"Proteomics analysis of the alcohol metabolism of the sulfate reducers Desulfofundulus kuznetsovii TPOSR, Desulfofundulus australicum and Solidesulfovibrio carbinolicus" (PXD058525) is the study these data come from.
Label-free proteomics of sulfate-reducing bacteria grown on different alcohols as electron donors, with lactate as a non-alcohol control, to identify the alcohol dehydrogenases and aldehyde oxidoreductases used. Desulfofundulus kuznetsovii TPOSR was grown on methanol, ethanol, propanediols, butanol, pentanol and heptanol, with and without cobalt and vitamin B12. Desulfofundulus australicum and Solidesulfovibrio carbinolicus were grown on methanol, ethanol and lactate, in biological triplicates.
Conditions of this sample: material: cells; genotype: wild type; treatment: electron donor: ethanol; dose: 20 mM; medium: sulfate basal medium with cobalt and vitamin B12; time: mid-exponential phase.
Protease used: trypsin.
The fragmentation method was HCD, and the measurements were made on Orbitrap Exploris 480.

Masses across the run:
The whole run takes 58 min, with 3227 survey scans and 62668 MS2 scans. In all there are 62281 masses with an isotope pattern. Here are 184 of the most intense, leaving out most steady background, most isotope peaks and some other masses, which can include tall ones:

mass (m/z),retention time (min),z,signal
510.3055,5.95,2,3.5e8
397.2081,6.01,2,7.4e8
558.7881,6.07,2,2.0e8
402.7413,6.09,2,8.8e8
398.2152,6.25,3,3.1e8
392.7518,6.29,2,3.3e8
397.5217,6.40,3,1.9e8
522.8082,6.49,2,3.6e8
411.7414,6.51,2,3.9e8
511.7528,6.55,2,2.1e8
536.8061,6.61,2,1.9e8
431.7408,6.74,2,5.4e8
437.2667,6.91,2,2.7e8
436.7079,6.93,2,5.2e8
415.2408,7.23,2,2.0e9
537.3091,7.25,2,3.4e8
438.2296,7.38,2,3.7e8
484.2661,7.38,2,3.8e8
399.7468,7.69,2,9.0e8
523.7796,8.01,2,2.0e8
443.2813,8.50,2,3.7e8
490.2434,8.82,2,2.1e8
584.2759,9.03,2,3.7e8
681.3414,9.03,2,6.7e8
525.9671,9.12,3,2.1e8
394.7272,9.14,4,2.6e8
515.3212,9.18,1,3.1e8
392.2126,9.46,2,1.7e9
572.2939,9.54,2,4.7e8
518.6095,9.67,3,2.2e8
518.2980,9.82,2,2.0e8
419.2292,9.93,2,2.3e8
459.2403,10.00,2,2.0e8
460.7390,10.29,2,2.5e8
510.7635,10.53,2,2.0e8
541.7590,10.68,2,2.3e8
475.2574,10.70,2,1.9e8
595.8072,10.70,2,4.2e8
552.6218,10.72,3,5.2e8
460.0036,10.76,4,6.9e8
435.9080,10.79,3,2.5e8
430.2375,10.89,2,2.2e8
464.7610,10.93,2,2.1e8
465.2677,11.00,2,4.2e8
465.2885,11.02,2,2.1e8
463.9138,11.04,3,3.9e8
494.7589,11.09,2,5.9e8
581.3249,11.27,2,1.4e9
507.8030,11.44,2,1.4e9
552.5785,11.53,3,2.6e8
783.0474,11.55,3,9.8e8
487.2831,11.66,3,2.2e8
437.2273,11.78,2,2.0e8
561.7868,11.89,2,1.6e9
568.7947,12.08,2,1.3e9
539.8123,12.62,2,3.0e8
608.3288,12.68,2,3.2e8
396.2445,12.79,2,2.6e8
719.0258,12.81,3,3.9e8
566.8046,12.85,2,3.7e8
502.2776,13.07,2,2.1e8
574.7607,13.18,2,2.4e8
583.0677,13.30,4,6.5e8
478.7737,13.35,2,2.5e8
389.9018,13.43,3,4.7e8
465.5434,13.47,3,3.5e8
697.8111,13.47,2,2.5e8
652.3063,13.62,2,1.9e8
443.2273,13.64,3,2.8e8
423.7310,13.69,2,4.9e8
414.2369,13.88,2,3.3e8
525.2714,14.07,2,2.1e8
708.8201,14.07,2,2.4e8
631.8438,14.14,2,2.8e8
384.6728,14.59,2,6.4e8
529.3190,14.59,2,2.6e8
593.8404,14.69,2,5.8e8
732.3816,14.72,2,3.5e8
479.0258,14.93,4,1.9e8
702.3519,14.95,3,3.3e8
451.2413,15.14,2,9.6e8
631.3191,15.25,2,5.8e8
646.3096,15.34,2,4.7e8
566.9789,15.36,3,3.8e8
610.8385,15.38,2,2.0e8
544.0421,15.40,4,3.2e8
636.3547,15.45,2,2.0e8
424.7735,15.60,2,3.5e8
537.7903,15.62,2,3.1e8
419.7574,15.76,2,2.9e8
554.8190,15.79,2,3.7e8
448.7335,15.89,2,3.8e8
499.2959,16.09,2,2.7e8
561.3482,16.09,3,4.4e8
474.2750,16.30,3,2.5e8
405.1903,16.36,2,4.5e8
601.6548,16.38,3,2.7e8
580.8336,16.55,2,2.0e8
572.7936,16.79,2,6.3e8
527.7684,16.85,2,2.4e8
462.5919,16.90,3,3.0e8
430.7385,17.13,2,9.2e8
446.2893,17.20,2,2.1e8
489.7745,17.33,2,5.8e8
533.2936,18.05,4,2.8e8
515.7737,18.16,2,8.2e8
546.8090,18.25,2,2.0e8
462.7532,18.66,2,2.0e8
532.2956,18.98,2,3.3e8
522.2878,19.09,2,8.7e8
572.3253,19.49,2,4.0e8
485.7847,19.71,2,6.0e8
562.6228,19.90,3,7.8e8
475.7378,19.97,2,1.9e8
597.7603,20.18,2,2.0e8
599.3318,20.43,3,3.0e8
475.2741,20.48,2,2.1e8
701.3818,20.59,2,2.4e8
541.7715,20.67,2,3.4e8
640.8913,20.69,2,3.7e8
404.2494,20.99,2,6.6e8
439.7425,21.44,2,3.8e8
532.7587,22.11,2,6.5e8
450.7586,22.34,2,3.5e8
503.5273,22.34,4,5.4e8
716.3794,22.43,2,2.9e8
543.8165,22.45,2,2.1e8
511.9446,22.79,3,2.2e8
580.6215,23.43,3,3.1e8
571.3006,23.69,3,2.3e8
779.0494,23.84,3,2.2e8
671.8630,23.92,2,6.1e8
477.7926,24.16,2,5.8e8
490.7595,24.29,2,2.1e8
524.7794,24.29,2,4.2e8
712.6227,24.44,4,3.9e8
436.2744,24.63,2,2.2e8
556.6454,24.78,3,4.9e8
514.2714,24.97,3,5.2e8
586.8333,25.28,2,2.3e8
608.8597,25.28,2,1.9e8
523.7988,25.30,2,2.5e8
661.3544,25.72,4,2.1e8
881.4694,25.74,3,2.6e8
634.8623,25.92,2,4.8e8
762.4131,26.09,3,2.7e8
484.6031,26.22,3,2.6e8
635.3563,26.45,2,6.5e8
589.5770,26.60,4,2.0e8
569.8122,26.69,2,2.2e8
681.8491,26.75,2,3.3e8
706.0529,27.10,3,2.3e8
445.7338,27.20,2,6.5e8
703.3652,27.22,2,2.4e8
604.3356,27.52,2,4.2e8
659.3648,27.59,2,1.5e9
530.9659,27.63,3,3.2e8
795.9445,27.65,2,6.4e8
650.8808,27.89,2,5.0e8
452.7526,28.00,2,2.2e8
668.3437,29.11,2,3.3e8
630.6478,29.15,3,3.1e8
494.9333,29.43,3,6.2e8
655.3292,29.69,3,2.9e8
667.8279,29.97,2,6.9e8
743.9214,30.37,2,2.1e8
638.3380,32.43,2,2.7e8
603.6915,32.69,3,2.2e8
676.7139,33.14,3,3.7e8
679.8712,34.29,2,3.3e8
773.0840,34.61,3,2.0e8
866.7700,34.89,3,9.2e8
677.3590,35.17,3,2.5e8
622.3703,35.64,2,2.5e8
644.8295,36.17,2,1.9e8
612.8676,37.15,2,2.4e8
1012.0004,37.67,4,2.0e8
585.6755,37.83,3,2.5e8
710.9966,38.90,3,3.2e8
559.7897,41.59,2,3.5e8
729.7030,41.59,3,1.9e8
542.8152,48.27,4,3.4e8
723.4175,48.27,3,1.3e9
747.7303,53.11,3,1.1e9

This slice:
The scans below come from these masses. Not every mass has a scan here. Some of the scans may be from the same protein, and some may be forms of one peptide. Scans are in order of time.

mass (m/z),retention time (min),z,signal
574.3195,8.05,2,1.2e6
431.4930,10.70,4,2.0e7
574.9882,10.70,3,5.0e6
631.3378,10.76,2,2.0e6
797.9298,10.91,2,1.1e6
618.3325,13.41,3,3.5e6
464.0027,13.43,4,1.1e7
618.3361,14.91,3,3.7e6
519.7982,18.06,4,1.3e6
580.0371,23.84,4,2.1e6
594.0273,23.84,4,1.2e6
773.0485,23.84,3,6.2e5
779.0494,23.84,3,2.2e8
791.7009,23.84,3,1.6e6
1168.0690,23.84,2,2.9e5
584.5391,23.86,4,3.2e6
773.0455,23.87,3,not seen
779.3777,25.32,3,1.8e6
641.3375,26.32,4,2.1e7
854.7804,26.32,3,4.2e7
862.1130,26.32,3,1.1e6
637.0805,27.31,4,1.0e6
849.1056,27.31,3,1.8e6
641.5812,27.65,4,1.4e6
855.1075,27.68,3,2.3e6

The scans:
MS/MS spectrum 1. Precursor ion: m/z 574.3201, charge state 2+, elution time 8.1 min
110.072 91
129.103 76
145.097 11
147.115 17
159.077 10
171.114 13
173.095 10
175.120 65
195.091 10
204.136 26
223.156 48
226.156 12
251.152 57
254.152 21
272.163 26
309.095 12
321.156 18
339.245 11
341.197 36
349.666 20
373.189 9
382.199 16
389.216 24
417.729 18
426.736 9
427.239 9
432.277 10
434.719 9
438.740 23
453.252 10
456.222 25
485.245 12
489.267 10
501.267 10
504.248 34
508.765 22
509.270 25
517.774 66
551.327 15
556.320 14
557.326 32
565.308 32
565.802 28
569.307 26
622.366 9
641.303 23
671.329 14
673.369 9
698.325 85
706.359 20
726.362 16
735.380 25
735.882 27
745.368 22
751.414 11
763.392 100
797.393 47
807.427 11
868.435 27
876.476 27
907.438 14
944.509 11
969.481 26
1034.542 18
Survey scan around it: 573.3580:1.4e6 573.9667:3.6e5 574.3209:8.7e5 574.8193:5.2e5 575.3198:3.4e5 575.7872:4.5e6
Proposed sequence: IGTIGHIDHGK
Conf.: 99%
From: Elongation factor Tu (tuf, A0A4P6HN18, Solidesulfovibrio carbinolicus)
Fragment ions: 147.115 (y1), 204.136 (y2), 341.197 (y3), 456.222 (y4), 569.307 (y5), 706.359 (y6), 763.392 (y7), 382.199 (y7(2+)), 876.476 (y8), 438.740 (y8(2+)), 489.267 (y9(2+)), 1034.542 (y10), 517.774 (y10(2+)), 171.114 (b2), 272.163 (b3), 944.509 (b9), 501.267 (b10(2+)), 129.103 (y1-H2O), 745.368 (y7-H2O), 373.189 (y7-H2O(2+)), 508.765 (y10-H2O(2+)), 509.270 (y10-NH3(2+)), 254.152 (b3-H2O), 565.308 (prec-H2O(2+)), 565.802 (prec-NH3(2+)), 159.077 (int GT), 195.091 (int GH), 223.156 (int HI-CO), 251.152 (int HI), 110.072 (imm. H)

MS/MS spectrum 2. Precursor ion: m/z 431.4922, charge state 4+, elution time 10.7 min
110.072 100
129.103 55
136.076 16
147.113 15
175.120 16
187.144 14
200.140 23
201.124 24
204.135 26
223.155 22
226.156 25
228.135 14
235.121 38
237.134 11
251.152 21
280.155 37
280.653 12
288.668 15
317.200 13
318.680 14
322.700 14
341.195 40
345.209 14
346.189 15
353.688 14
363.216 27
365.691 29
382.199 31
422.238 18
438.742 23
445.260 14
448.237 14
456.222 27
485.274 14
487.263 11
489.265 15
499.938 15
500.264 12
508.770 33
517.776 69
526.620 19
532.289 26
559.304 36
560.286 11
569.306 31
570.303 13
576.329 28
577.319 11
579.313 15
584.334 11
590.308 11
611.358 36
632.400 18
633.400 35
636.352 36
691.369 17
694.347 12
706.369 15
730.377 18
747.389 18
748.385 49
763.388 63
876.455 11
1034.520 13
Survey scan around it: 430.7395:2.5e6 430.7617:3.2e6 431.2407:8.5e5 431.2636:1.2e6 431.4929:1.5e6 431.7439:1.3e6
Relative to scan 1, this peptide measures about 575.31 Da heavier. Recurring here: that scan's y4, y5, y6, y7, y7(2+), y8(2+), y9(2+) and y10(2+).
Proposed sequence: KPHVNIGTIGHIDHGK
Conf.: 99%
From: Elongation factor Tu (tuf, A0A4P6HN18, Solidesulfovibrio carbinolicus)
Fragment ions: 147.113 (y1), 204.135 (y2), 341.195 (y3), 456.222 (y4), 569.306 (y5), 706.369 (y6), 353.688 (y6(2+)), 763.388 (y7), 382.199 (y7(2+)), 438.742 (y8(2+)), 489.265 (y9(2+)), 517.776 (y10(2+)), 499.938 (y14(3+)), 532.289 (y15(3+)), 226.156 (b2), 363.216 (b3), 576.329 (b5), 288.668 (b5(2+)), 345.209 (b6(2+)), 129.103 (y1-H2O), 508.770 (y10-H2O(2+)), 346.189 (b3-NH3), 445.260 (b4-NH3), 559.304 (b5-NH3), 280.155 (b5-NH3(2+)), 200.140 (int NI-CO), 223.155 (int HI-CO), 228.135 (int NI), 235.121 (int PH), 237.134 (int HV), 251.152 (int HI), 110.072 (imm. H)

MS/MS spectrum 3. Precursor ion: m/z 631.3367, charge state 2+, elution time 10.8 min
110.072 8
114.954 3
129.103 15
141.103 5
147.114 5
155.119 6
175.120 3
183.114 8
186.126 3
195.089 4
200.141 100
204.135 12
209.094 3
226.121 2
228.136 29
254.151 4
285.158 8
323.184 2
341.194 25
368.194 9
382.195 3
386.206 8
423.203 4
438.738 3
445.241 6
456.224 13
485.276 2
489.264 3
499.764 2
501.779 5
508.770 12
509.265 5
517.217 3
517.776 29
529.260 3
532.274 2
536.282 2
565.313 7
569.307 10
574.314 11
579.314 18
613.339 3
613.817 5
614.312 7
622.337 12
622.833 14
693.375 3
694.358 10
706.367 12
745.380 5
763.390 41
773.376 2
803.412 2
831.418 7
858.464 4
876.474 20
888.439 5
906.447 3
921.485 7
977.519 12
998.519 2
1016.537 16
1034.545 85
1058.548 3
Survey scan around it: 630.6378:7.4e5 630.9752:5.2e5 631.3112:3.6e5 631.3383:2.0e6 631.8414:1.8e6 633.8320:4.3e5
Relative to scan 1, the neutral mass is about 114.03 Da heavier. The peaks in common include scan 1's y6, y7, y7(2+), y8, y8(2+), y9(2+), y10 and y10(2+). Moved by the same mass: scan 1's b3 to 386.206 (b4 here), b9 to 1058.548 (b10 here).
Proposed sequence: NIGTIGHIDHGK
Conf.: 99%
From: Elongation factor Tu (tuf, A0A4P6HN18, Solidesulfovibrio carbinolicus)
Fragment ions: 147.114 (y1), 204.135 (y2), 341.194 (y3), 456.224 (y4), 569.307 (y5), 706.367 (y6), 763.390 (y7), 382.195 (y7(2+)), 876.474 (y8), 438.738 (y8(2+)), 977.519 (y9), 489.264 (y9(2+)), 1034.545 (y10), 517.776 (y10(2+)), 574.314 (y11(2+)), 228.136 (b2), 285.158 (b3), 386.206 (b4), 693.375 (b7), 921.485 (b9), 1058.548 (b10), 129.103 (y1-H2O), 186.126 (y2-H2O), 323.184 (y3-H2O), 745.380 (y7-H2O), 858.464 (y8-H2O), 1016.537 (y10-H2O), 508.770 (y10-H2O(2+)), 509.265 (y10-NH3(2+)), 565.313 (y11-H2O(2+)), 368.194 (b4-H2O), 200.141 (a2), 622.337 (prec-H2O(2+)), 622.833 (prec-NH3(2+)), 195.089 (int GH), 423.203 (int GHID), 110.072 (imm. H)

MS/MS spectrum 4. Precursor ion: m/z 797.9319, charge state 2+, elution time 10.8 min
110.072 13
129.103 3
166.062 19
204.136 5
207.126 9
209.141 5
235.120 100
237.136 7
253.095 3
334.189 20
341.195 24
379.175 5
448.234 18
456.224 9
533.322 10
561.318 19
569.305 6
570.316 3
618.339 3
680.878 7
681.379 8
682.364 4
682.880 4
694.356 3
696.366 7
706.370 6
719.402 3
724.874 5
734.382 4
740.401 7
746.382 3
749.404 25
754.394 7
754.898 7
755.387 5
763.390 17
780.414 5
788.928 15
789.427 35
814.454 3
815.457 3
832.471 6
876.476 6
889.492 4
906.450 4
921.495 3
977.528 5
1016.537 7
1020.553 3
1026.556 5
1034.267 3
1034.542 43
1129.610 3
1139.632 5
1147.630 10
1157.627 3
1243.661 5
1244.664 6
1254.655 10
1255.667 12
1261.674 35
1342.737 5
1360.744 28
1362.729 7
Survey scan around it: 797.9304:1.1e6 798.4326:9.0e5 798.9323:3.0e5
Relative to scan 2, this peptide measures about 128.09 Da lighter. Shared peaks include scan 2's y2, y3, y4, y5, y6 and y7. Shifted by that mass: that scan's b3 to 235.120 (b2 here), b5 to 448.234 (b4 here).
Proposed sequence: PHVNIGTIGHIDHGK
Conf.: 99%
From: Elongation factor Tu (tuf, A0A4P6HN18, Solidesulfovibrio carbinolicus)
Fragment ions: 204.136 (y2), 341.195 (y3), 456.224 (y4), 569.305 (y5), 706.370 (y6), 763.390 (y7), 876.476 (y8), 977.528 (y9), 1034.542 (y10), 1147.630 (y11), 1261.674 (y12), 1360.744 (y13), 680.878 (y13(2+)), 749.404 (y14(2+)), 235.120 (b2), 334.189 (b3), 448.234 (b4), 561.318 (b5), 618.339 (b6), 832.471 (b8), 889.492 (b9), 1026.556 (b10), 1139.632 (b11), 570.316 (b11(2+)), 1254.655 (b12), 696.366 (b13(2+)), 724.874 (b14(2+)), 129.103 (y1-H2O), 1016.537 (y10-H2O), 1129.610 (y11-H2O), 1243.661 (y12-H2O), 1342.737 (y13-H2O), 740.401 (y14-H2O(2+)), 814.454 (b8-H2O), 207.126 (a2), 533.322 (a5), 788.928 (prec-H2O(2+)), 789.427 (prec-NH3(2+)), 209.141 (int HV-CO), 237.136 (int HV), 253.095 (int DH), 110.072 (imm. H), 681.379 (y13(2+)+i), 1244.664 (y12-H2O+i), 1255.667 (b12+i)

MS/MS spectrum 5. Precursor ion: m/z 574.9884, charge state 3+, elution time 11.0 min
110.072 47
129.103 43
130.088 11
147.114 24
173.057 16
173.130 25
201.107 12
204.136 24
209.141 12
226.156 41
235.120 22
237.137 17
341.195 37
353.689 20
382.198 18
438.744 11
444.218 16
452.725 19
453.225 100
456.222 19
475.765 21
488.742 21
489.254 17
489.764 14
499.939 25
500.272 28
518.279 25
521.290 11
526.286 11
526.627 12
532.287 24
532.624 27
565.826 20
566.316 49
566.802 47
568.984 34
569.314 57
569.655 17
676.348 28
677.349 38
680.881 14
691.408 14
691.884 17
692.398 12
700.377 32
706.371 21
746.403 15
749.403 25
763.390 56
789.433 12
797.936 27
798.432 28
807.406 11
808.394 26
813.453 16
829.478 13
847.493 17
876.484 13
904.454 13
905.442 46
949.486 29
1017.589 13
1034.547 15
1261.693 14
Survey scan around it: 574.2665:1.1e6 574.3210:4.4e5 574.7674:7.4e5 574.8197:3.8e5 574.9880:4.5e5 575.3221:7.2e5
The same neutral mass as scan 2, in a different charge state and at about the same time. The peaks in common include scan 2's y5, y6, y6(2+), y7, y7(2+), y8(2+), y14(3+) and y15(3+).
Proposed sequence: KPHVNIGTIGHIDHGK
Conf.: 99%
From: Elongation factor Tu (tuf, A0A4P6HN18, Solidesulfovibrio carbinolicus)
Fragment ions: 147.114 (y1), 204.136 (y2), 341.195 (y3), 456.222 (y4), 569.314 (y5), 706.371 (y6), 353.689 (y6(2+)), 763.390 (y7), 382.198 (y7(2+)), 876.484 (y8), 438.744 (y8(2+)), 1034.547 (y10), 1261.693 (y12), 680.881 (y13(2+)), 749.403 (y14(2+)), 499.939 (y14(3+)), 797.936 (y15(2+)), 532.287 (y15(3+)), 226.156 (b2), 847.493 (b8), 1017.589 (b10), 691.884 (b13(2+)), 129.103 (y1-H2O), 130.088 (y1-NH3), 789.433 (y15-NH3(2+)), 829.478 (b8-H2O), 568.984 (prec-H2O(3+)), 110.072 (imm. H), 500.272 (y14(3+)+i), 532.624 (y15(3+)+i), 798.432 (y15(2+)+i)

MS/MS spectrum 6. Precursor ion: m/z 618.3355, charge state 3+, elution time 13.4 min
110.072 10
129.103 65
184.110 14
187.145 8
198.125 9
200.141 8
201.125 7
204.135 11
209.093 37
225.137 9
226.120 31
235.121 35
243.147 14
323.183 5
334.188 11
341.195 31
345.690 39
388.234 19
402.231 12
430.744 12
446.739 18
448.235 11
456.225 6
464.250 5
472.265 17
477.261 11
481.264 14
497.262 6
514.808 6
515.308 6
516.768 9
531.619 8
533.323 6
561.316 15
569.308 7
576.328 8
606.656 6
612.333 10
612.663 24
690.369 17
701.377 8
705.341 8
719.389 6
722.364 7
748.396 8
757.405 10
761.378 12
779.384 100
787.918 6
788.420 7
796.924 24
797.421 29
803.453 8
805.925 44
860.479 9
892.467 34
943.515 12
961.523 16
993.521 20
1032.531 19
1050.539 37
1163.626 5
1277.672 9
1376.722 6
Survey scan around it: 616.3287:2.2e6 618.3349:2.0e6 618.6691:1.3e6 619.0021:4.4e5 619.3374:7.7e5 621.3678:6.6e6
Against scan 5, this peptide measures about 130.04 Da heavier. Recurring here: scan 5's y2, y3, y4 and y5.
Proposed sequence: NKPHVNIGTIGH[+15.9949]IDHGK
Conf.: 90%
From: Elongation factor Tu (tuf, A0A4P6HN18, Solidesulfovibrio carbinolicus)
Fragment ions: 204.135 (y2), 341.195 (y3), 456.225 (y4), 569.308 (y5), 722.364 (y6), 779.384 (y7), 892.467 (y8), 446.739 (y8(2+)), 993.521 (y9), 497.262 (y9(2+)), 1050.539 (y10), 1163.626 (y11), 1277.672 (y12), 1376.722 (y13), 757.405 (y14(2+)), 805.925 (y15(2+)), 243.147 (b2), 477.261 (b4), 576.328 (b5), 690.369 (b6), 345.690 (b6(2+)), 803.453 (b7), 402.231 (b7(2+)), 860.479 (b8), 430.744 (b8(2+)), 961.523 (b9), 481.264 (b9(2+)), 129.103 (y1-H2O), 323.183 (y3-H2O), 705.341 (y6-NH3), 761.378 (y7-H2O), 1032.531 (y10-H2O), 516.768 (y10-H2O(2+)), 796.924 (y15-H2O(2+)), 797.421 (y15-NH3(2+)), 225.137 (b2-H2O), 226.120 (b2-NH3), 943.515 (b9-H2O), 472.265 (b9-H2O(2+)), 748.396 (b14-NH3(2+)), 612.333 (prec-H2O(3+)), 612.663 (prec-NH3(3+)), 235.121 (int PH), 334.188 (int PHV), 448.235 (int PHVN), 561.316 (int PHVNI), 110.072 (imm. H)

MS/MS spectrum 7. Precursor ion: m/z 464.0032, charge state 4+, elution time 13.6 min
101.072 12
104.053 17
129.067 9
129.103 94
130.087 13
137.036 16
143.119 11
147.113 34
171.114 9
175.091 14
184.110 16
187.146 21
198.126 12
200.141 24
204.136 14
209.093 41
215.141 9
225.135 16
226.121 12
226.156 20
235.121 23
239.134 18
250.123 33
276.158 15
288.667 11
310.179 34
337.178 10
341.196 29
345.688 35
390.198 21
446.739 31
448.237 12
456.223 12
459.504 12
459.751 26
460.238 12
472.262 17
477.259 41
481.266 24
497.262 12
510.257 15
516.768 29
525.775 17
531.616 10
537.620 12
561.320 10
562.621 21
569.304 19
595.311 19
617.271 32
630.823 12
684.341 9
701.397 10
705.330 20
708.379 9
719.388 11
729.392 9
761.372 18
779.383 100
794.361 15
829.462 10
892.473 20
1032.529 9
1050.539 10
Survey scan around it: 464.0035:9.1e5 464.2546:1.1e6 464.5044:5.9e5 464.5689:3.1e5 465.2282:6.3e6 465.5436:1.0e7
The same neutral mass as scan 6, at another charge and at about the same time. Recurring here: scan 6's y3, y4, y5, y7, y8, y8(2+), y9(2+) and y10.
Proposed sequence: NKPHVNIGTIGH[+15.9949]IDHGK
Conf.: 75%
Could also be: another sequence or form (prob. 25%)
From: Elongation factor Tu (tuf, A0A4P6HN18, Solidesulfovibrio carbinolicus), if the peptide is right
Fragment ions: 147.113 (y1), 204.136 (y2), 341.196 (y3), 456.223 (y4), 569.304 (y5), 779.383 (y7), 390.198 (y7(2+)), 892.473 (y8), 446.739 (y8(2+)), 497.262 (y9(2+)), 1050.539 (y10), 525.775 (y10(2+)), 537.620 (y15(3+)), 477.259 (b4), 239.134 (b4(2+)), 288.667 (b5(2+)), 345.688 (b6(2+)), 481.266 (b9(2+)), 129.103 (y1-H2O), 130.087 (y1-NH3), 705.330 (y6-NH3), 761.372 (y7-H2O), 1032.529 (y10-H2O), 516.768 (y10-H2O(2+)), 630.823 (y12-NH3(2+)), 225.135 (b2-H2O), 226.121 (b2-NH3), 460.238 (b4-NH3), 337.178 (b6-NH3(2+)), 472.262 (b9-H2O(2+)), 459.504 (prec-H2O(4+)), 459.751 (prec-NH3(4+)), 143.119 (int IG-CO), 171.114 (int IG), 187.146 (int TI-CO), 215.141 (int TI), 226.156 (int KP), 235.121 (int PH), 561.320 (int PHVNI)

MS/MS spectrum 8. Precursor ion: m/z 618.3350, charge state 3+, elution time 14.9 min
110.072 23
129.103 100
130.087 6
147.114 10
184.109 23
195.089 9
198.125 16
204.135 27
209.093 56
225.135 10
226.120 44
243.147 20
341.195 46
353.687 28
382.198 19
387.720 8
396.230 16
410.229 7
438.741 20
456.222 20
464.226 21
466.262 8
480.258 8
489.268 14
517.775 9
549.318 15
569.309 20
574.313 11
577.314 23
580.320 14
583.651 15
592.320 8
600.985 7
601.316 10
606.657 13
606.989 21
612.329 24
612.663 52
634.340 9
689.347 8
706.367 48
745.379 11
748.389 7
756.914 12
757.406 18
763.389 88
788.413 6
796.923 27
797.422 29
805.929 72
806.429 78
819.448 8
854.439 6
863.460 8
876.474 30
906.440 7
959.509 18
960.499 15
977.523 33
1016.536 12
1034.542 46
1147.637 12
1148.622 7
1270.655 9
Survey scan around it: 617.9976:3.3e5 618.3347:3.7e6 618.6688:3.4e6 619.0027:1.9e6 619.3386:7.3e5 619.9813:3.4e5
Same precursor as scan 6. A modification may sit on another residue here, which would move the fragments between the two sites. The peaks in common include scan 6's b2, y2, y3, y4, y5, y14(2+) and y15(2+).
Proposed sequence: NKPH[+15.9949]VNIGTIGHIDHGK
Conf.: 70%
Could also be: another sequence or form (prob. 30%)
From: Elongation factor Tu (tuf, A0A4P6HN18, Solidesulfovibrio carbinolicus), if the peptide is right
Fragment ions: 147.114 (y1), 204.135 (y2), 341.195 (y3), 456.222 (y4), 569.309 (y5), 763.389 (y7), 382.198 (y7(2+)), 1034.542 (y10), 517.775 (y10(2+)), 757.406 (y14(2+)), 805.929 (y15(2+)), 580.320 (y16(3+)), 243.147 (b2), 592.320 (b5), 706.367 (b6), 353.687 (b6(2+)), 819.448 (b7), 410.229 (b7(2+)), 876.474 (b8), 438.741 (b8(2+)), 977.523 (b9), 489.268 (b9(2+)), 1147.637 (b11), 574.313 (b11(2+)), 129.103 (y1-H2O), 130.087 (y1-NH3), 745.379 (y7-H2O), 1016.536 (y10-H2O), 796.923 (y15-H2O(2+)), 797.422 (y15-NH3(2+)), 225.135 (b2-H2O), 226.120 (b2-NH3), 689.347 (b6-NH3), 959.509 (b9-H2O), 960.499 (b9-NH3), 480.258 (b9-H2O(2+)), 634.340 (b12-NH3(2+)), 748.389 (b14-NH3(2+)), 612.329 (prec-H2O(3+)), 612.663 (prec-NH3(3+)), 195.089 (int GH), 464.226 (int PH[+15.9949]VN), 577.314 (int PH[+15.9949]VNI), 110.072 (imm. H), 806.429 (y15(2+)+i)

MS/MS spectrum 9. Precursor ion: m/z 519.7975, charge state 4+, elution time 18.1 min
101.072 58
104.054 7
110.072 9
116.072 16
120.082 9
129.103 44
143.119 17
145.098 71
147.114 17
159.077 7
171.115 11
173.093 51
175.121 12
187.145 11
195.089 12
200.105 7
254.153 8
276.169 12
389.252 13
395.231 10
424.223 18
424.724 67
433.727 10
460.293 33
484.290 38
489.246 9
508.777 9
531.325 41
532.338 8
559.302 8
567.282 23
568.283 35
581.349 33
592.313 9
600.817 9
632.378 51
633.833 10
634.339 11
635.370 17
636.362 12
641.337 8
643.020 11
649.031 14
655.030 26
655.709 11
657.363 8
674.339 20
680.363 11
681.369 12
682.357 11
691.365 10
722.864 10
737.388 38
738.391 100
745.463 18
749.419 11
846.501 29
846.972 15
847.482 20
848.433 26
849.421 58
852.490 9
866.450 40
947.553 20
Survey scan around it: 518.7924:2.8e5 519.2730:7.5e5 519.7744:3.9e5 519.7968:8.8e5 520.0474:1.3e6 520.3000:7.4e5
Proposed sequence: IGTIGHIDHGKTTLTAAITR
Conf.: 99%
From: Elongation factor Tu (tuf, A0A4P6HN18, Solidesulfovibrio carbinolicus)
Fragment ions: 175.121 (y1), 276.169 (y2), 389.252 (y3), 460.293 (y4), 531.325 (y5), 632.378 (y6), 745.463 (y7), 846.501 (y8), 947.553 (y9), 635.370 (y12(2+)), 749.419 (y14(2+)), 655.030 (y19(3+)), 171.115 (b2), 254.153 (b3-H2O), 657.363 (b13-H2O(2+)), 143.119 (a2), 110.072 (imm. H)

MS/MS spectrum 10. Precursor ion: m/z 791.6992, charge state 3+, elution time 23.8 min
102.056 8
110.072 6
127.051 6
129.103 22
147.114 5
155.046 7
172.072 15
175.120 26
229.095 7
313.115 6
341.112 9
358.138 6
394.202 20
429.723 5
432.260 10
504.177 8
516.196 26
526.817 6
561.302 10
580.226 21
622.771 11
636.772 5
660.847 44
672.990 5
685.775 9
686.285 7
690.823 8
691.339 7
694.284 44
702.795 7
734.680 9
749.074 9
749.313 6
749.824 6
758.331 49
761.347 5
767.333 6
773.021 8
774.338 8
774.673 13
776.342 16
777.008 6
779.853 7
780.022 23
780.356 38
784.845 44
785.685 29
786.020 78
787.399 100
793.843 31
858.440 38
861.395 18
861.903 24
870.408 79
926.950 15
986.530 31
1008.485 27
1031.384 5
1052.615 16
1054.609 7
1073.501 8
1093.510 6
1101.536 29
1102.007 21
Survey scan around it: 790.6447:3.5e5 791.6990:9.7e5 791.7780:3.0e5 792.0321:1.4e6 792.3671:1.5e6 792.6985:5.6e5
Proposed sequence: GNGEYIPFDQIDKAPEEKER with a calcium ion in place of two protons (+37.947 Da); the site is not settled
Conf.: 90%
From: Elongation factor Tu (tuf, A0A4P6HN18, Solidesulfovibrio carbinolicus)
Fragment ions: 175.120 (y1), 432.260 (y3), 561.302 (y4), 787.399 (y6), 394.202 (y6(2+)), 858.440 (y7), 429.723 (y7(2+)), 986.530 (y8), 870.408 (y14(2+)), 926.950 (y15(2+)), 1008.485 (y16(2+)), 734.680 (y18(3+)), 172.072 (b2), 229.095 (b3), 358.138 (b4), 1031.384 (b9), 758.331 (b13(2+)), 793.843 (b14(2+)), 861.395 (y14-H2O(2+)), 861.903 (y14-NH3(2+)), 155.046 (b2-NH3), 341.112 (b4-NH3), 504.177 (b5-NH3), 749.824 (b13-NH3(2+)), 784.845 (b14-H2O(2+)), 785.685 (prec-H2O(3+)), 786.020 (prec-NH3(3+)), 102.056 (imm. E)

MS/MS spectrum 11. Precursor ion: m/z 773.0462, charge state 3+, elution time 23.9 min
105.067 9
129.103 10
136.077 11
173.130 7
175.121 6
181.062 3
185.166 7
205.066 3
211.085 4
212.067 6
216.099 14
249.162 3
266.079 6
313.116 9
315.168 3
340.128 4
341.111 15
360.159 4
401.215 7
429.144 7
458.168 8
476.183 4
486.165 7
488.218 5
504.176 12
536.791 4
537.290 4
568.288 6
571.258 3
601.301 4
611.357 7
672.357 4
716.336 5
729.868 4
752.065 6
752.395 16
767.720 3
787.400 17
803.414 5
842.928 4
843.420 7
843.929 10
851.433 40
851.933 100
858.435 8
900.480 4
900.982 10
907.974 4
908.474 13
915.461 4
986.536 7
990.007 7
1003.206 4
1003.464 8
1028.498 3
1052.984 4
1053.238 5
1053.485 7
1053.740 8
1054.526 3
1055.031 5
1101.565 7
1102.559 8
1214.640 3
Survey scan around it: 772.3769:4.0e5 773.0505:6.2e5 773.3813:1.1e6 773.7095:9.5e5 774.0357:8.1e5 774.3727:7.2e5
Proposed sequence: GNGE[-18.0106]YIPFDQIDKAPEEKER
Conf.: 35%
Could also be: another sequence or form (prob. 65%)
From: Elongation factor Tu (tuf, A0A4P6HN18, Solidesulfovibrio carbinolicus), if the peptide is right
Fragment ions: 175.121 (y1), 787.400 (y6), 858.435 (y7), 986.536 (y8), 1101.565 (y9), 1214.640 (y10), 851.433 (y14(2+)), 907.974 (y15(2+)), 340.128 (b4), 842.928 (y14-NH3(2+)), 211.085 (b3-H2O), 212.067 (b3-NH3), 486.165 (b5-NH3), 315.168 (int DKA), 360.159 (int PFD), 488.218 (int PFDQ), 601.301 (int PFDQI), 716.336 (int PFDQID), 136.077 (imm. Y)

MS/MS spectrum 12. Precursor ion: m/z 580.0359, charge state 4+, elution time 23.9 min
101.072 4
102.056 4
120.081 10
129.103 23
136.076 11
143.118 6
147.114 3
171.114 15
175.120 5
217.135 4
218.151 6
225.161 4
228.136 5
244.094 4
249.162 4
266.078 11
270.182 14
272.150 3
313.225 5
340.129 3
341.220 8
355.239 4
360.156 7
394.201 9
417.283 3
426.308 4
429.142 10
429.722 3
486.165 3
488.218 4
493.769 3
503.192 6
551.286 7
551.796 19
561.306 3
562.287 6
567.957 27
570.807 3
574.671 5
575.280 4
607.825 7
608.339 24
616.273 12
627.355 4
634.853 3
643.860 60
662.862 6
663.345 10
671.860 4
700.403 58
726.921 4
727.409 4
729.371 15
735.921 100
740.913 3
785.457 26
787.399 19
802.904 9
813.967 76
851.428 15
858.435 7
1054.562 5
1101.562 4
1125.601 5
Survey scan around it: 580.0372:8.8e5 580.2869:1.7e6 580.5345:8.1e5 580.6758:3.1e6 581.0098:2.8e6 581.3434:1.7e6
Relative to scan 10, this peptide measures about 55.96 Da lighter. Recurring here: that scan's y1, y4, y6, y6(2+), y7 and y7(2+).
Proposed sequence: GNGE[-18.0106]YIPFDQIDKAPEEKER
Conf.: 85%
Could also be: another sequence or form (prob. 15%)
From: Elongation factor Tu (tuf, A0A4P6HN18, Solidesulfovibrio carbinolicus)
Fragment ions: 175.120 (y1), 561.306 (y4), 787.399 (y6), 394.201 (y6(2+)), 858.435 (y7), 429.722 (y7(2+)), 493.769 (y8(2+)), 1101.562 (y9), 551.286 (y9(2+)), 607.825 (y10(2+)), 671.860 (y11(2+)), 729.371 (y12(2+)), 802.904 (y13(2+)), 851.428 (y14(2+)), 567.957 (y14(3+)), 340.129 (b4), 503.192 (b5), 616.273 (b6), 272.150 (y4-H2O(2+)), 663.345 (y11-NH3(2+)), 486.165 (b5-NH3), 360.156 (int PFD), 488.218 (int PFDQ), 101.072 (imm. Q), 102.056 (imm. E), 120.081 (imm. F), 136.076 (imm. Y)

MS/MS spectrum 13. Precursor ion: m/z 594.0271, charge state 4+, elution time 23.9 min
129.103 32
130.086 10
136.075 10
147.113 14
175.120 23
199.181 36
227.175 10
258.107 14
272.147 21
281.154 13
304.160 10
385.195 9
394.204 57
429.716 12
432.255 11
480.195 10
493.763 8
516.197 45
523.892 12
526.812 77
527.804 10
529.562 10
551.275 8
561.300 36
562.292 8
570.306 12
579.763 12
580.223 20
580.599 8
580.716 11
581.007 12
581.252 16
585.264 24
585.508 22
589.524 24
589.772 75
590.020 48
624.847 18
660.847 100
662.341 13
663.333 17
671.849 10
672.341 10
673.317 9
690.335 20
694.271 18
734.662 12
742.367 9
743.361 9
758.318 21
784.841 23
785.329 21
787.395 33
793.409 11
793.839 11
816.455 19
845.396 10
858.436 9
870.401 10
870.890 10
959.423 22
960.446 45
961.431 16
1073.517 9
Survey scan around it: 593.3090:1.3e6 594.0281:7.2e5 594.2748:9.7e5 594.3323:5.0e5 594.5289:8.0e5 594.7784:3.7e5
The same neutral mass as scan 10, at another charge and at about the same time. The peaks in common include that scan's y3, y4, y6, y6(2+), y7, y7(2+), y14(2+) and y18(3+).
Proposed sequence: GNGEYIPFDQIDKAPEEKER + a calcium ion in place of two protons (+37.947 Da) (site open)
Conf.: 90%
From: Elongation factor Tu (tuf, A0A4P6HN18, Solidesulfovibrio carbinolicus)
Fragment ions: 175.120 (y1), 304.160 (y2), 432.255 (y3), 561.300 (y4), 281.154 (y4(2+)), 690.335 (y5), 787.395 (y6), 394.204 (y6(2+)), 858.436 (y7), 429.716 (y7(2+)), 493.763 (y8(2+)), 551.275 (y9(2+)), 671.849 (y11(2+)), 870.401 (y14(2+)), 580.599 (y14(3+)), 734.662 (y18(3+)), 579.763 (y19(4+)), 758.318 (b13(2+)), 793.839 (b14(2+)), 272.147 (y4-H2O(2+)), 672.341 (y5-H2O), 673.317 (y5-NH3), 385.195 (y6-H2O(2+)), 663.333 (y11-NH3(2+)), 784.841 (b14-H2O(2+)), 785.329 (b14-NH3(2+)), 589.524 (prec-H2O(4+)), 589.772 (prec-NH3(4+)), 136.075 (imm. Y), 590.020 (prec-NH3(4+)+i)

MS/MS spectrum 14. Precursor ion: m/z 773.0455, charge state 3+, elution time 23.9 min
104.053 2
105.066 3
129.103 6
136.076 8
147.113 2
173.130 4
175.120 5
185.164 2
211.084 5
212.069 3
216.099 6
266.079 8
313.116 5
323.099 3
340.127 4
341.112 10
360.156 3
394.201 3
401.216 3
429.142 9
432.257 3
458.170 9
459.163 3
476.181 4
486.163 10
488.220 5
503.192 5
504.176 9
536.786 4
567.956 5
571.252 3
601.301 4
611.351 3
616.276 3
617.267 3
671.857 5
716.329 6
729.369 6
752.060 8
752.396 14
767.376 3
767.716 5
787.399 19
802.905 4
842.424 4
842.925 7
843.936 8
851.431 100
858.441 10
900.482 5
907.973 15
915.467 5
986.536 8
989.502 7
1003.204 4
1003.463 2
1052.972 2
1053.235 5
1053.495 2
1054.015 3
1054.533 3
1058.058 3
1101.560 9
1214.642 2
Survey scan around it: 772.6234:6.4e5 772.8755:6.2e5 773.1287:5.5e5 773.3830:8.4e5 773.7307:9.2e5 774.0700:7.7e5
Same neutral mass as scan 12, in a different charge state and at about the same time. Shared peaks include scan 12's y6, y6(2+), y7, y9, y11(2+), y12(2+), y13(2+) and y14(2+).
Proposed sequence: GNGE[-18.0106]YIPFDQIDKAPEEKER
Conf.: 70%
Could also be: another sequence or form (prob. 30%)
From: Elongation factor Tu (tuf, A0A4P6HN18, Solidesulfovibrio carbinolicus), if the peptide is right
Fragment ions: 175.120 (y1), 432.257 (y3), 787.399 (y6), 394.201 (y6(2+)), 858.441 (y7), 986.536 (y8), 1101.560 (y9), 1214.642 (y10), 671.857 (y11(2+)), 729.369 (y12(2+)), 802.905 (y13(2+)), 851.431 (y14(2+)), 907.973 (y15(2+)), 989.502 (y16(2+)), 340.127 (b4), 503.192 (b5), 616.276 (b6), 842.424 (y14-H2O(2+)), 842.925 (y14-NH3(2+)), 211.084 (b3-H2O), 212.069 (b3-NH3), 323.099 (b4-NH3), 486.163 (b5-NH3), 767.376 (prec-NH3(3+)), 360.156 (int PFD), 488.220 (int PFDQ), 601.301 (int PFDQI), 716.329 (int PFDQID), 136.076 (imm. Y), 767.716 (prec-NH3(3+)+i)

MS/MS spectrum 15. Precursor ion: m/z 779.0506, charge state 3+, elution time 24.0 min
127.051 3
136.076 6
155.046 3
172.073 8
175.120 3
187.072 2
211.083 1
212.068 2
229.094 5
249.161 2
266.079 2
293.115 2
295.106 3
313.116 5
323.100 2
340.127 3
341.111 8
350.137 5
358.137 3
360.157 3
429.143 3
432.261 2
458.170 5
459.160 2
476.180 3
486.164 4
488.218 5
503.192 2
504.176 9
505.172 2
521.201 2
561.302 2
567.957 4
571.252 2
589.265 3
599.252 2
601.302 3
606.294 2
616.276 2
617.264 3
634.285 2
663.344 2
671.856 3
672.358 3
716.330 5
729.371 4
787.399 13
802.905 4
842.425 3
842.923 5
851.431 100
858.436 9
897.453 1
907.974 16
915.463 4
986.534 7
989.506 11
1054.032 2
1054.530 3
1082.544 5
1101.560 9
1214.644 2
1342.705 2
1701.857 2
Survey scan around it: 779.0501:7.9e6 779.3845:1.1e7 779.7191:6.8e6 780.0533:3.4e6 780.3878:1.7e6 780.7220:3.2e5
Relative to scan 12, this peptide measures about 18.02 Da heavier. Shared peaks include scan 12's y4, y6, y7, y9, y11(2+), y12(2+), y13(2+) and y14(2+). Moved by the same mass: scan 12's b4 to 358.137, b5 to 521.201, b6 to 634.285.
Proposed sequence: GNGEYIPFDQIDKAPEEKER
Conf.: 99%
From: Elongation factor Tu (tuf, A0A4P6HN18, Solidesulfovibrio carbinolicus)
Fragment ions: 175.120 (y1), 432.261 (y3), 561.302 (y4), 787.399 (y6), 858.436 (y7), 986.534 (y8), 1101.560 (y9), 1214.644 (y10), 1342.705 (y11), 671.856 (y11(2+)), 729.371 (y12(2+)), 802.905 (y13(2+)), 1701.857 (y14), 851.431 (y14(2+)), 907.974 (y15(2+)), 989.506 (y16(2+)), 1054.032 (y17(2+)), 1082.544 (y18(2+)), 172.073 (b2), 229.094 (b3), 358.137 (b4), 521.201 (b5), 634.285 (b6), 663.344 (y11-NH3(2+)), 842.425 (y14-H2O(2+)), 842.923 (y14-NH3(2+)), 155.046 (b2-NH3), 211.083 (b3-H2O), 212.068 (b3-NH3), 340.127 (b4-H2O), 341.111 (b4-NH3), 503.192 (b5-H2O), 504.176 (b5-NH3), 616.276 (b6-H2O), 617.264 (b6-NH3), 606.294 (a6), 187.072 (int GE), 293.115 (int EY), 350.137 (int GEY), 360.157 (int PFD), 488.218 (int PFDQ), 601.302 (int PFDQI), 716.330 (int PFDQID), 136.076 (imm. Y), 672.358 (y11(2+)+i), 1054.530 (y17(2+)+i)

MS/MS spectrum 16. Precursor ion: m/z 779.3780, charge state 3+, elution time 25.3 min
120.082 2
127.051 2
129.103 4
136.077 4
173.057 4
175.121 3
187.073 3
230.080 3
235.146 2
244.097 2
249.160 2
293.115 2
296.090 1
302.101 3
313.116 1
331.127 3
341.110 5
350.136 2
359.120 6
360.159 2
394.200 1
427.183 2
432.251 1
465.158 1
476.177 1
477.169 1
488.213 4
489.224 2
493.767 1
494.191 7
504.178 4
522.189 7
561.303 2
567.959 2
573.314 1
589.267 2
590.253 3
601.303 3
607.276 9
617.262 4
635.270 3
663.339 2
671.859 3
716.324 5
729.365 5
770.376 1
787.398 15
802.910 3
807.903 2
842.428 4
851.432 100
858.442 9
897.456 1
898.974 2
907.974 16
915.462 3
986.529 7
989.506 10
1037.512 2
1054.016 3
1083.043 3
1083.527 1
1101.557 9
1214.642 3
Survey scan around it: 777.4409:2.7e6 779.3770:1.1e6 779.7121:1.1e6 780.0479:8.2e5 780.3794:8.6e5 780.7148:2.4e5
Relative to scan 15, the neutral mass is about 0.98 Da heavier. The peaks in common include scan 15's y10, y11(2+), y12(2+), y13(2+), y14(2+), y15(2+), y16(2+) and y17(2+). Moved by the same mass: scan 15's b2 to 173.057, b3 to 230.080, b4 to 359.120, b5 to 522.189, b6 to 635.270.
Proposed sequence: GN[+0.9840]GEYIPFDQIDKAPEEKER
Conf.: 95%
From: Elongation factor Tu (tuf, A0A4P6HN18, Solidesulfovibrio carbinolicus)
Fragment ions: 175.121 (y1), 432.251 (y3), 561.303 (y4), 787.398 (y6), 394.200 (y6(2+)), 858.442 (y7), 986.529 (y8), 493.767 (y8(2+)), 1101.557 (y9), 1214.642 (y10), 671.859 (y11(2+)), 729.365 (y12(2+)), 802.910 (y13(2+)), 851.432 (y14(2+)), 907.974 (y15(2+)), 989.506 (y16(2+)), 1054.016 (y17(2+)), 173.057 (b2), 230.080 (b3), 359.120 (b4), 522.189 (b5), 635.270 (b6), 770.376 (y6-NH3), 1083.527 (y9-H2O), 663.339 (y11-NH3(2+)), 842.428 (y14-H2O(2+)), 898.974 (y15-H2O(2+)), 341.110 (b4-H2O), 504.178 (b5-H2O), 617.262 (b6-H2O), 331.127 (a4), 494.191 (a5), 607.276 (a6), 187.073 (int GE), 293.115 (int EY), 302.101 (int N[+0.9840]GE), 350.136 (int GEY), 360.159 (int PFD), 427.183 (int APEE), 488.213 (int PFDQ), 601.303 (int PFDQI), 716.324 (int PFDQID), 120.082 (imm. F), 136.077 (imm. Y)

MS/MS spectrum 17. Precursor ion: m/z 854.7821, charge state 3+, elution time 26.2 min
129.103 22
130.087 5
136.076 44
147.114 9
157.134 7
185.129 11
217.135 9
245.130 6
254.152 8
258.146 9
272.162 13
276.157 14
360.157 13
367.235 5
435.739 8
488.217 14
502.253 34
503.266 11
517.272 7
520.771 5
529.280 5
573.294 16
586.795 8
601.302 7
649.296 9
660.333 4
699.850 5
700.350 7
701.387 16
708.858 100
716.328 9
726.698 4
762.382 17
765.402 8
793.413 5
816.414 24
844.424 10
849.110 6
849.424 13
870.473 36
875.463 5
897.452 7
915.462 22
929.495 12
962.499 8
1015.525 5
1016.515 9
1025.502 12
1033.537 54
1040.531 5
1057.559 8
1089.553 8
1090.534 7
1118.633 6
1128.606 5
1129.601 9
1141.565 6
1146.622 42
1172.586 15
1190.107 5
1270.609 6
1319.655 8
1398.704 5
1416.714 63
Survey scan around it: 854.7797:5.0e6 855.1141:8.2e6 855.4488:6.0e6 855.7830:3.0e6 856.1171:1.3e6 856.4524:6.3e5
Proposed sequence: LASLKGNGEYIPFDQIDKAPEEK
Conf.: 99%
From: Elongation factor Tu (tuf, A0A4P6HN18, Solidesulfovibrio carbinolicus)
Fragment ions: 147.114 (y1), 276.157 (y2), 502.253 (y4), 573.294 (y5), 701.387 (y6), 816.414 (y7), 929.495 (y8), 1057.559 (y9), 529.280 (y9(2+)), 1172.586 (y10), 586.795 (y10(2+)), 1319.655 (y11), 660.333 (y11(2+)), 1416.714 (y12), 708.858 (y12(2+)), 765.402 (y13(2+)), 1025.502 (y18(2+)), 1089.553 (y19(2+)), 185.129 (b2), 272.162 (b3), 870.473 (b9), 435.739 (b9(2+)), 1033.537 (b10), 517.272 (b10(2+)), 1146.622 (b11), 129.103 (y1-H2O), 130.087 (y1-NH3), 258.146 (y2-H2O), 1040.531 (y9-NH3), 520.771 (y9-NH3(2+)), 1398.704 (y12-H2O), 699.850 (y12-H2O(2+)), 700.350 (y12-NH3(2+)), 254.152 (b3-H2O), 367.235 (b4-H2O), 1015.525 (b10-H2O), 1016.515 (b10-NH3), 1128.606 (b11-H2O), 1129.601 (b11-NH3), 157.134 (a2), 1118.633 (a11), 849.110 (prec-NH3(3+)), 217.135 (int PF-CO), 245.130 (int PF), 360.157 (int PFD), 488.217 (int PFDQ), 601.302 (int PFDQI), 716.328 (int PFDQID), 136.076 (imm. Y)

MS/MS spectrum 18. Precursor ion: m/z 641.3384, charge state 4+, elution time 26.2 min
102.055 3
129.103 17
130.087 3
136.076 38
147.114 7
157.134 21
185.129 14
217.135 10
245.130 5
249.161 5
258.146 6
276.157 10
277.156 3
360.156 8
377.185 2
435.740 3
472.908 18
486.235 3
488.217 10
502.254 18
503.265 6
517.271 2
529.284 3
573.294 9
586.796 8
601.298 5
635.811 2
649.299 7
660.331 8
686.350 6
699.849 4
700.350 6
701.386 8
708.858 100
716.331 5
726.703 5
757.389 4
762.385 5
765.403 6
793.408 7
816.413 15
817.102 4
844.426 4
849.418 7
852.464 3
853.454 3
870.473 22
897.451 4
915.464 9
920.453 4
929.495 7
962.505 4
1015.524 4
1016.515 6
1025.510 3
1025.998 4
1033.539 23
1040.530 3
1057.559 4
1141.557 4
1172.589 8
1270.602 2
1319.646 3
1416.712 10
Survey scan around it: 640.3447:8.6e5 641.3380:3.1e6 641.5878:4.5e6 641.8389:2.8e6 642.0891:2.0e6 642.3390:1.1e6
The same neutral mass as scan 17, at another charge and at about the same time. The peaks in common include that scan's y10, y10(2+), y11, y11(2+), y12, y12(2+), y13(2+) and y18(2+).
Proposed sequence: LASLKGNGEYIPFDQIDKAPEEK
Conf.: 99%
From: Elongation factor Tu (tuf, A0A4P6HN18, Solidesulfovibrio carbinolicus)
Fragment ions: 147.114 (y1), 276.157 (y2), 502.254 (y4), 573.294 (y5), 701.386 (y6), 816.413 (y7), 929.495 (y8), 1057.559 (y9), 529.284 (y9(2+)), 1172.589 (y10), 586.796 (y10(2+)), 1319.646 (y11), 660.331 (y11(2+)), 1416.712 (y12), 708.858 (y12(2+)), 472.908 (y12(3+)), 765.403 (y13(2+)), 1025.510 (y18(2+)), 726.703 (y19(3+)), 793.408 (y21(3+)), 185.129 (b2), 870.473 (b9), 435.740 (b9(2+)), 1033.539 (b10), 517.271 (b10(2+)), 129.103 (y1-H2O), 130.087 (y1-NH3), 258.146 (y2-H2O), 1040.530 (y9-NH3), 699.849 (y12-H2O(2+)), 700.350 (y12-NH3(2+)), 852.464 (b9-H2O), 853.454 (b9-NH3), 1015.524 (b10-H2O), 1016.515 (b10-NH3), 157.134 (a2), 217.135 (int PF-CO), 245.130 (int PF), 249.161 (int YI-CO), 277.156 (int YI), 360.156 (int PFD), 488.217 (int PFDQ), 601.298 (int PFDQI), 716.331 (int PFDQID), 102.055 (imm. E), 136.076 (imm. Y)

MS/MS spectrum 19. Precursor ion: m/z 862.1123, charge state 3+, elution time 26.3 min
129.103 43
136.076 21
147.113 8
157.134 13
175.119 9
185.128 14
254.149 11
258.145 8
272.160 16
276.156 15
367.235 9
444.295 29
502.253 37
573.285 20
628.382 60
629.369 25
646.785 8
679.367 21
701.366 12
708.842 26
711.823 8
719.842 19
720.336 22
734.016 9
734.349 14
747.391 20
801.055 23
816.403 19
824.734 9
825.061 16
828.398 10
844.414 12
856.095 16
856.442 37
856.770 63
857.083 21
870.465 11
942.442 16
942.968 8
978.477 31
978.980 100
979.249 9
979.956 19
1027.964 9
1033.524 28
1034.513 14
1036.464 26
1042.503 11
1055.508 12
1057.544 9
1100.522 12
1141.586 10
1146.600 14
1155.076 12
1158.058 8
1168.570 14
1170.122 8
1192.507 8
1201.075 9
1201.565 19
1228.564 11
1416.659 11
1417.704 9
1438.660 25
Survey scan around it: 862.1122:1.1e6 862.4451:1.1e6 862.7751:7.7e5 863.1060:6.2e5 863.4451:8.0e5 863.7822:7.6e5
Relative to scan 18, this peptide measures about 21.99 Da heavier. Recurring here: that scan's b9, b10, y1, y2, y4, y5, y7 and y9. Moved by the same mass, divided by the ion's charge: scan 18's y12(2+) to 719.842.
Proposed sequence: LASLKGNGEYIPFDQIDKAPEEK, carrying a sodium ion in place of a proton (+21.982 Da) at an undetermined site
Conf.: 90%
From: Elongation factor Tu (tuf, A0A4P6HN18, Solidesulfovibrio carbinolicus)
Fragment ions: 147.113 (y1), 276.156 (y2), 502.253 (y4), 573.285 (y5), 701.366 (y6), 816.403 (y7), 1057.544 (y9), 1438.660 (y12), 719.842 (y12(2+)), 1036.464 (y18(2+)), 1100.522 (y19(2+)), 185.128 (b2), 272.160 (b3), 870.465 (b9), 1033.524 (b10), 1146.600 (b11), 828.398 (b15(2+)), 1155.076 (b21(2+)), 129.103 (y1-H2O), 258.145 (y2-H2O), 942.442 (y16-NH3(2+)), 1027.964 (y18-NH3(2+)), 254.149 (b3-H2O), 367.235 (b4-H2O), 157.134 (a2), 856.095 (prec-H2O(3+)), 136.076 (imm. Y)

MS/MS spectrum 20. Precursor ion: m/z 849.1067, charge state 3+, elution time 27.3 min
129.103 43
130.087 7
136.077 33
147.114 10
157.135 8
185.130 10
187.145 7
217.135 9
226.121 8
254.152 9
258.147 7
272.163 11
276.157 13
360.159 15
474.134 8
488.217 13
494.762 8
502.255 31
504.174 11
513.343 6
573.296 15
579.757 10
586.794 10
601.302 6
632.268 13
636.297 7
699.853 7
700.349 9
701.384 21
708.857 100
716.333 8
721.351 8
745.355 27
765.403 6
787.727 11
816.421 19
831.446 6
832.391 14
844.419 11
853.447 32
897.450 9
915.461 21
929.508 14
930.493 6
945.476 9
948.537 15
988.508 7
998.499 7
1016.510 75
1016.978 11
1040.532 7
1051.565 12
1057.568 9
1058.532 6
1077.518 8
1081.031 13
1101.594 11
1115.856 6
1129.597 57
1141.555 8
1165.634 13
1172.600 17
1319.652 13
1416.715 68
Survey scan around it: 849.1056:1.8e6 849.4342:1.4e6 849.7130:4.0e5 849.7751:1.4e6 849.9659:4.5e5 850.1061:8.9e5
Compared with scan 17, this peptide measures about 17.03 Da lighter. The peaks in common include scan 17's y8, y9, y10, y10(2+), y11, y12, y12(2+) and y13(2+). Shifted by that mass, divided by the ion's charge: that scan's b9 to 853.447, b10 to 1016.510, b11 to 1129.597, y18(2+) to 1016.978, y19(2+) to 1081.031.
Proposed sequence: LASLKGN[-17.0265]GEYIPFDQIDKAPEEK
Conf.: 70%
Could also be: another sequence or form (prob. 30%)
From: Elongation factor Tu (tuf, A0A4P6HN18, Solidesulfovibrio carbinolicus), if the peptide is right
Fragment ions: 147.114 (y1), 276.157 (y2), 502.255 (y4), 573.296 (y5), 701.384 (y6), 816.421 (y7), 929.508 (y8), 1057.568 (y9), 1172.600 (y10), 586.794 (y10(2+)), 1319.652 (y11), 1416.715 (y12), 708.857 (y12(2+)), 765.403 (y13(2+)), 1016.978 (y18(2+)), 1081.031 (y19(2+)), 787.727 (y21(3+)), 185.130 (b2), 272.163 (b3), 513.343 (b5), 853.447 (b9), 1016.510 (b10), 1129.597 (b11), 129.103 (y1-H2O), 130.087 (y1-NH3), 258.147 (y2-H2O), 1040.532 (y9-NH3), 699.853 (y12-H2O(2+)), 700.349 (y12-NH3(2+)), 254.152 (b3-H2O), 998.499 (b10-H2O), 157.135 (a2), 1101.594 (a11), 360.159 (int PFD), 488.217 (int PFDQ), 601.302 (int PFDQI), 716.333 (int PFDQID), 136.077 (imm. Y)

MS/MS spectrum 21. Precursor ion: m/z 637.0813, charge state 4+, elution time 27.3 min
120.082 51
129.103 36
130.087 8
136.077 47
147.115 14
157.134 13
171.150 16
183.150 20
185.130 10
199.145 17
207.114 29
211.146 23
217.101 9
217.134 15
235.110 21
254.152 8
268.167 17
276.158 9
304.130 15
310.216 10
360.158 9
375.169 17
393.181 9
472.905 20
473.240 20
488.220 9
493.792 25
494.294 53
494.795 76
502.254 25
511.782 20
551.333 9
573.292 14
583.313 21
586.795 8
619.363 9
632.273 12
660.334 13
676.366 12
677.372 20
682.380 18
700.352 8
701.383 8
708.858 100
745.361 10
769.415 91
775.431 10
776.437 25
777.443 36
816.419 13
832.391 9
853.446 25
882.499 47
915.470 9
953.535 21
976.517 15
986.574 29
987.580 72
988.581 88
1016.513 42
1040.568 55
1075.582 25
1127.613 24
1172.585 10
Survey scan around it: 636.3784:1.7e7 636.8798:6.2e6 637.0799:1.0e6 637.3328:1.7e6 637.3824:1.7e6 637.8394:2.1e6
Compared with scan 17, this peptide measures about 17.03 Da lighter. Recurring here: scan 17's y4, y5, y6, y7, y10, y10(2+), y11(2+) and y12(2+). Moved by the same mass: that scan's b9 to 853.446, b10 to 1016.513.
Proposed sequence: LASLKGN[-17.0265]GEYIPFDQIDKAPEEK
Conf.: 70%
Could also be: another sequence or form (prob. 30%)
From: Elongation factor Tu (tuf, A0A4P6HN18, Solidesulfovibrio carbinolicus), if the peptide is right
Fragment ions: 147.115 (y1), 276.158 (y2), 502.254 (y4), 573.292 (y5), 701.383 (y6), 816.419 (y7), 1172.585 (y10), 586.795 (y10(2+)), 660.334 (y11(2+)), 708.858 (y12(2+)), 472.905 (y12(3+)), 185.130 (b2), 853.446 (b9), 1016.513 (b10), 129.103 (y1-H2O), 130.087 (y1-NH3), 700.352 (y12-NH3(2+)), 254.152 (b3-H2O), 157.134 (a2), 360.158 (int PFD), 473.240 (int IPFD), 488.220 (int PFDQ), 120.082 (imm. F), 136.077 (imm. Y)

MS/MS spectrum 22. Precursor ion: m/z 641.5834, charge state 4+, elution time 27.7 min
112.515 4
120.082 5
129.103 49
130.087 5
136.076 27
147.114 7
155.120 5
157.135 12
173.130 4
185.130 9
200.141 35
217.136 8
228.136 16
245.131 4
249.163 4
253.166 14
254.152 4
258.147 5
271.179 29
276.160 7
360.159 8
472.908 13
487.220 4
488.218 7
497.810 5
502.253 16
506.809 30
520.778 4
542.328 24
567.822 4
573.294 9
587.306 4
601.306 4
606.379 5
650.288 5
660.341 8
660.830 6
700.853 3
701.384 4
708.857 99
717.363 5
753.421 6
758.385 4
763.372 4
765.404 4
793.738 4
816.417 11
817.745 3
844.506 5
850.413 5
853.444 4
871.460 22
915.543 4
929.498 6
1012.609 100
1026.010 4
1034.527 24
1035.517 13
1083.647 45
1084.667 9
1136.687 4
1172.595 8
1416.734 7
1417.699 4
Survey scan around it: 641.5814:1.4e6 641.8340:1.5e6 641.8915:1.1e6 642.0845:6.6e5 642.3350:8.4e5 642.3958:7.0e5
Against scan 18, the neutral mass is about 0.98 Da heavier. The peaks in common include scan 18's y7, y8, y10, y11(2+), y12, y12(2+), y12(3+) and y13(2+). Moved by the same mass, divided by the ion's charge: that scan's b9 to 871.460, b10 to 1034.527, y18(2+) to 1026.010, y21(3+) to 793.738.
Proposed sequence: LASLKGN[+0.9840]GEYIPFDQIDKAPEEK
Conf.: 90%
From: Elongation factor Tu (tuf, A0A4P6HN18, Solidesulfovibrio carbinolicus)
Fragment ions: 147.114 (y1), 276.160 (y2), 502.253 (y4), 573.294 (y5), 701.384 (y6), 816.417 (y7), 929.498 (y8), 1172.595 (y10), 660.341 (y11(2+)), 1416.734 (y12), 708.857 (y12(2+)), 472.908 (y12(3+)), 765.404 (y13(2+)), 1026.010 (y18(2+)), 793.738 (y21(3+)), 185.130 (b2), 871.460 (b9), 1034.527 (b10), 129.103 (y1-H2O), 130.087 (y1-NH3), 258.147 (y2-H2O), 520.778 (y9-NH3(2+)), 254.152 (b3-H2O), 853.444 (b9-H2O), 157.135 (a2), 360.159 (int PFD), 488.218 (int PFDQ), 601.306 (int PFDQI), 120.082 (imm. F), 136.076 (imm. Y)

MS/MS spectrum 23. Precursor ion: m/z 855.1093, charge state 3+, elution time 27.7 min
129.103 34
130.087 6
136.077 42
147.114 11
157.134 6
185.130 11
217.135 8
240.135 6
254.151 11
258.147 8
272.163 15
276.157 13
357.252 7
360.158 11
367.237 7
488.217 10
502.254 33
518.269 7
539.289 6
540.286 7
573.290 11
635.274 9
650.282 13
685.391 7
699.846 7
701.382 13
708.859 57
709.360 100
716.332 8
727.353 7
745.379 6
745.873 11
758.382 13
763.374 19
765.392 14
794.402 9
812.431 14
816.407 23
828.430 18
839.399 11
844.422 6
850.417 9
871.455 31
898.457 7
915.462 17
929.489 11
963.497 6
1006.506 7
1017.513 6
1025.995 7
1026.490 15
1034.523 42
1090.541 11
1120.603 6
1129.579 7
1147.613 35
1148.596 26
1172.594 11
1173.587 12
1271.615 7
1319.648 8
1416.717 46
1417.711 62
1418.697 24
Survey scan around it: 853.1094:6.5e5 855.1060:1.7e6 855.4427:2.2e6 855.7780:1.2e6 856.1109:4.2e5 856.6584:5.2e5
Same neutral mass as scan 22, in a different charge state and at about the same time. The peaks in common include that scan's y6, y7, y8, y10, y12, y12(2+), y13(2+) and y18(2+).
Proposed sequence: LASLKGN[+0.9840]GEYIPFDQIDKAPEEK
Conf.: 95%
From: Elongation factor Tu (tuf, A0A4P6HN18, Solidesulfovibrio carbinolicus)
Fragment ions: 147.114 (y1), 276.157 (y2), 502.254 (y4), 573.290 (y5), 701.382 (y6), 816.407 (y7), 929.489 (y8), 1172.594 (y10), 1319.648 (y11), 1416.717 (y12), 708.859 (y12(2+)), 765.392 (y13(2+)), 1025.995 (y18(2+)), 185.130 (b2), 272.163 (b3), 685.391 (b7), 871.455 (b9), 1034.523 (b10), 1147.613 (b11), 129.103 (y1-H2O), 130.087 (y1-NH3), 258.147 (y2-H2O), 699.846 (y12-H2O(2+)), 254.151 (b3-H2O), 367.237 (b4-H2O), 1017.513 (b10-NH3), 1129.579 (b11-H2O), 745.379 (b14-NH3(2+)), 157.134 (a2), 360.158 (int PFD), 488.217 (int PFDQ), 716.332 (int PFDQID), 136.077 (imm. Y), 1026.490 (y18(2+)+i), 1417.711 (y12+i)

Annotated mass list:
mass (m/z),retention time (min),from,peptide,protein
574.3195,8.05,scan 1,IGTIGHIDHGK,tuf
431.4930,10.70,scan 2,KPHVNIGTIGHIDHGK,tuf
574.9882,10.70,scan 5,KPHVNIGTIGHIDHGK,tuf
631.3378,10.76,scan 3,NIGTIGHIDHGK,tuf
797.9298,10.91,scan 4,PHVNIGTIGHIDHGK,tuf
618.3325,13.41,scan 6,NKPHVNIGTIGH[+15.9949]IDHGK,tuf
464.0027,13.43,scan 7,NKPHVNIGTIGH[+15.9949]IDHGK (uncertain),"tuf, if the peptide is right"
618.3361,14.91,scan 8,NKPH[+15.9949]VNIGTIGHIDHGK (uncertain),"tuf, if the peptide is right"
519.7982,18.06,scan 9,IGTIGHIDHGKTTLTAAITR,tuf
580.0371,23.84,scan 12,GNGE[-18.0106]YIPFDQIDKAPEEKER,tuf
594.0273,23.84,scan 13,GNGEYIPFDQIDKAPEEKER with a calcium ion in place of two protons (+37.947 Da); the site is not settled,tuf
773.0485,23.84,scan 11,GNGE[-18.0106]YIPFDQIDKAPEEKER (only a guess),"tuf, if the peptide is right"
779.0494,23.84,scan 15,GNGEYIPFDQIDKAPEEKER,tuf
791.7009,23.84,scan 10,GNGEYIPFDQIDKAPEEKER with a calcium ion in place of two protons (+37.947 Da); the site is not settled,tuf
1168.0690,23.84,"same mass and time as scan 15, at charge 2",GNGEYIPFDQIDKAPEEKER,tuf
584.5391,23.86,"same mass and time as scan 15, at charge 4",GNGEYIPFDQIDKAPEEKER,tuf
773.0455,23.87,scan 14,GNGE[-18.0106]YIPFDQIDKAPEEKER (uncertain),"tuf, if the peptide is right"
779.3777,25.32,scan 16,GN[+0.9840]GEYIPFDQIDKAPEEKER,tuf
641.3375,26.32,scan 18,LASLKGNGEYIPFDQIDKAPEEK,tuf
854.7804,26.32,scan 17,LASLKGNGEYIPFDQIDKAPEEK,tuf
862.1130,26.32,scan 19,"LASLKGNGEYIPFDQIDKAPEEK, carrying a sodium ion in place of a proton (+21.982 Da) at an undetermined site",tuf
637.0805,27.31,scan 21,LASLKGN[-17.0265]GEYIPFDQIDKAPEEK (uncertain),"tuf, if the peptide is right"
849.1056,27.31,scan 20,LASLKGN[-17.0265]GEYIPFDQIDKAPEEK (uncertain),"tuf, if the peptide is right"
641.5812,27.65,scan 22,LASLKGN[+0.9840]GEYIPFDQIDKAPEEK,tuf
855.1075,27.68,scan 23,LASLKGN[+0.9840]GEYIPFDQIDKAPEEK,tuf

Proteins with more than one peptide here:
- Scans 1, 2, 3, 4, 5, 6, 9, 10, 12, 13, 15, 16, 17, 18, 19, 22 and 23: 8 peptides of Elongation factor Tu (tuf, A0A4P6HN18, Solidesulfovibrio carbinolicus). These scans cover residues 9-59 of its 397 residues. Scans 7, 8, 11, 14, 20 and 21 may belong here too.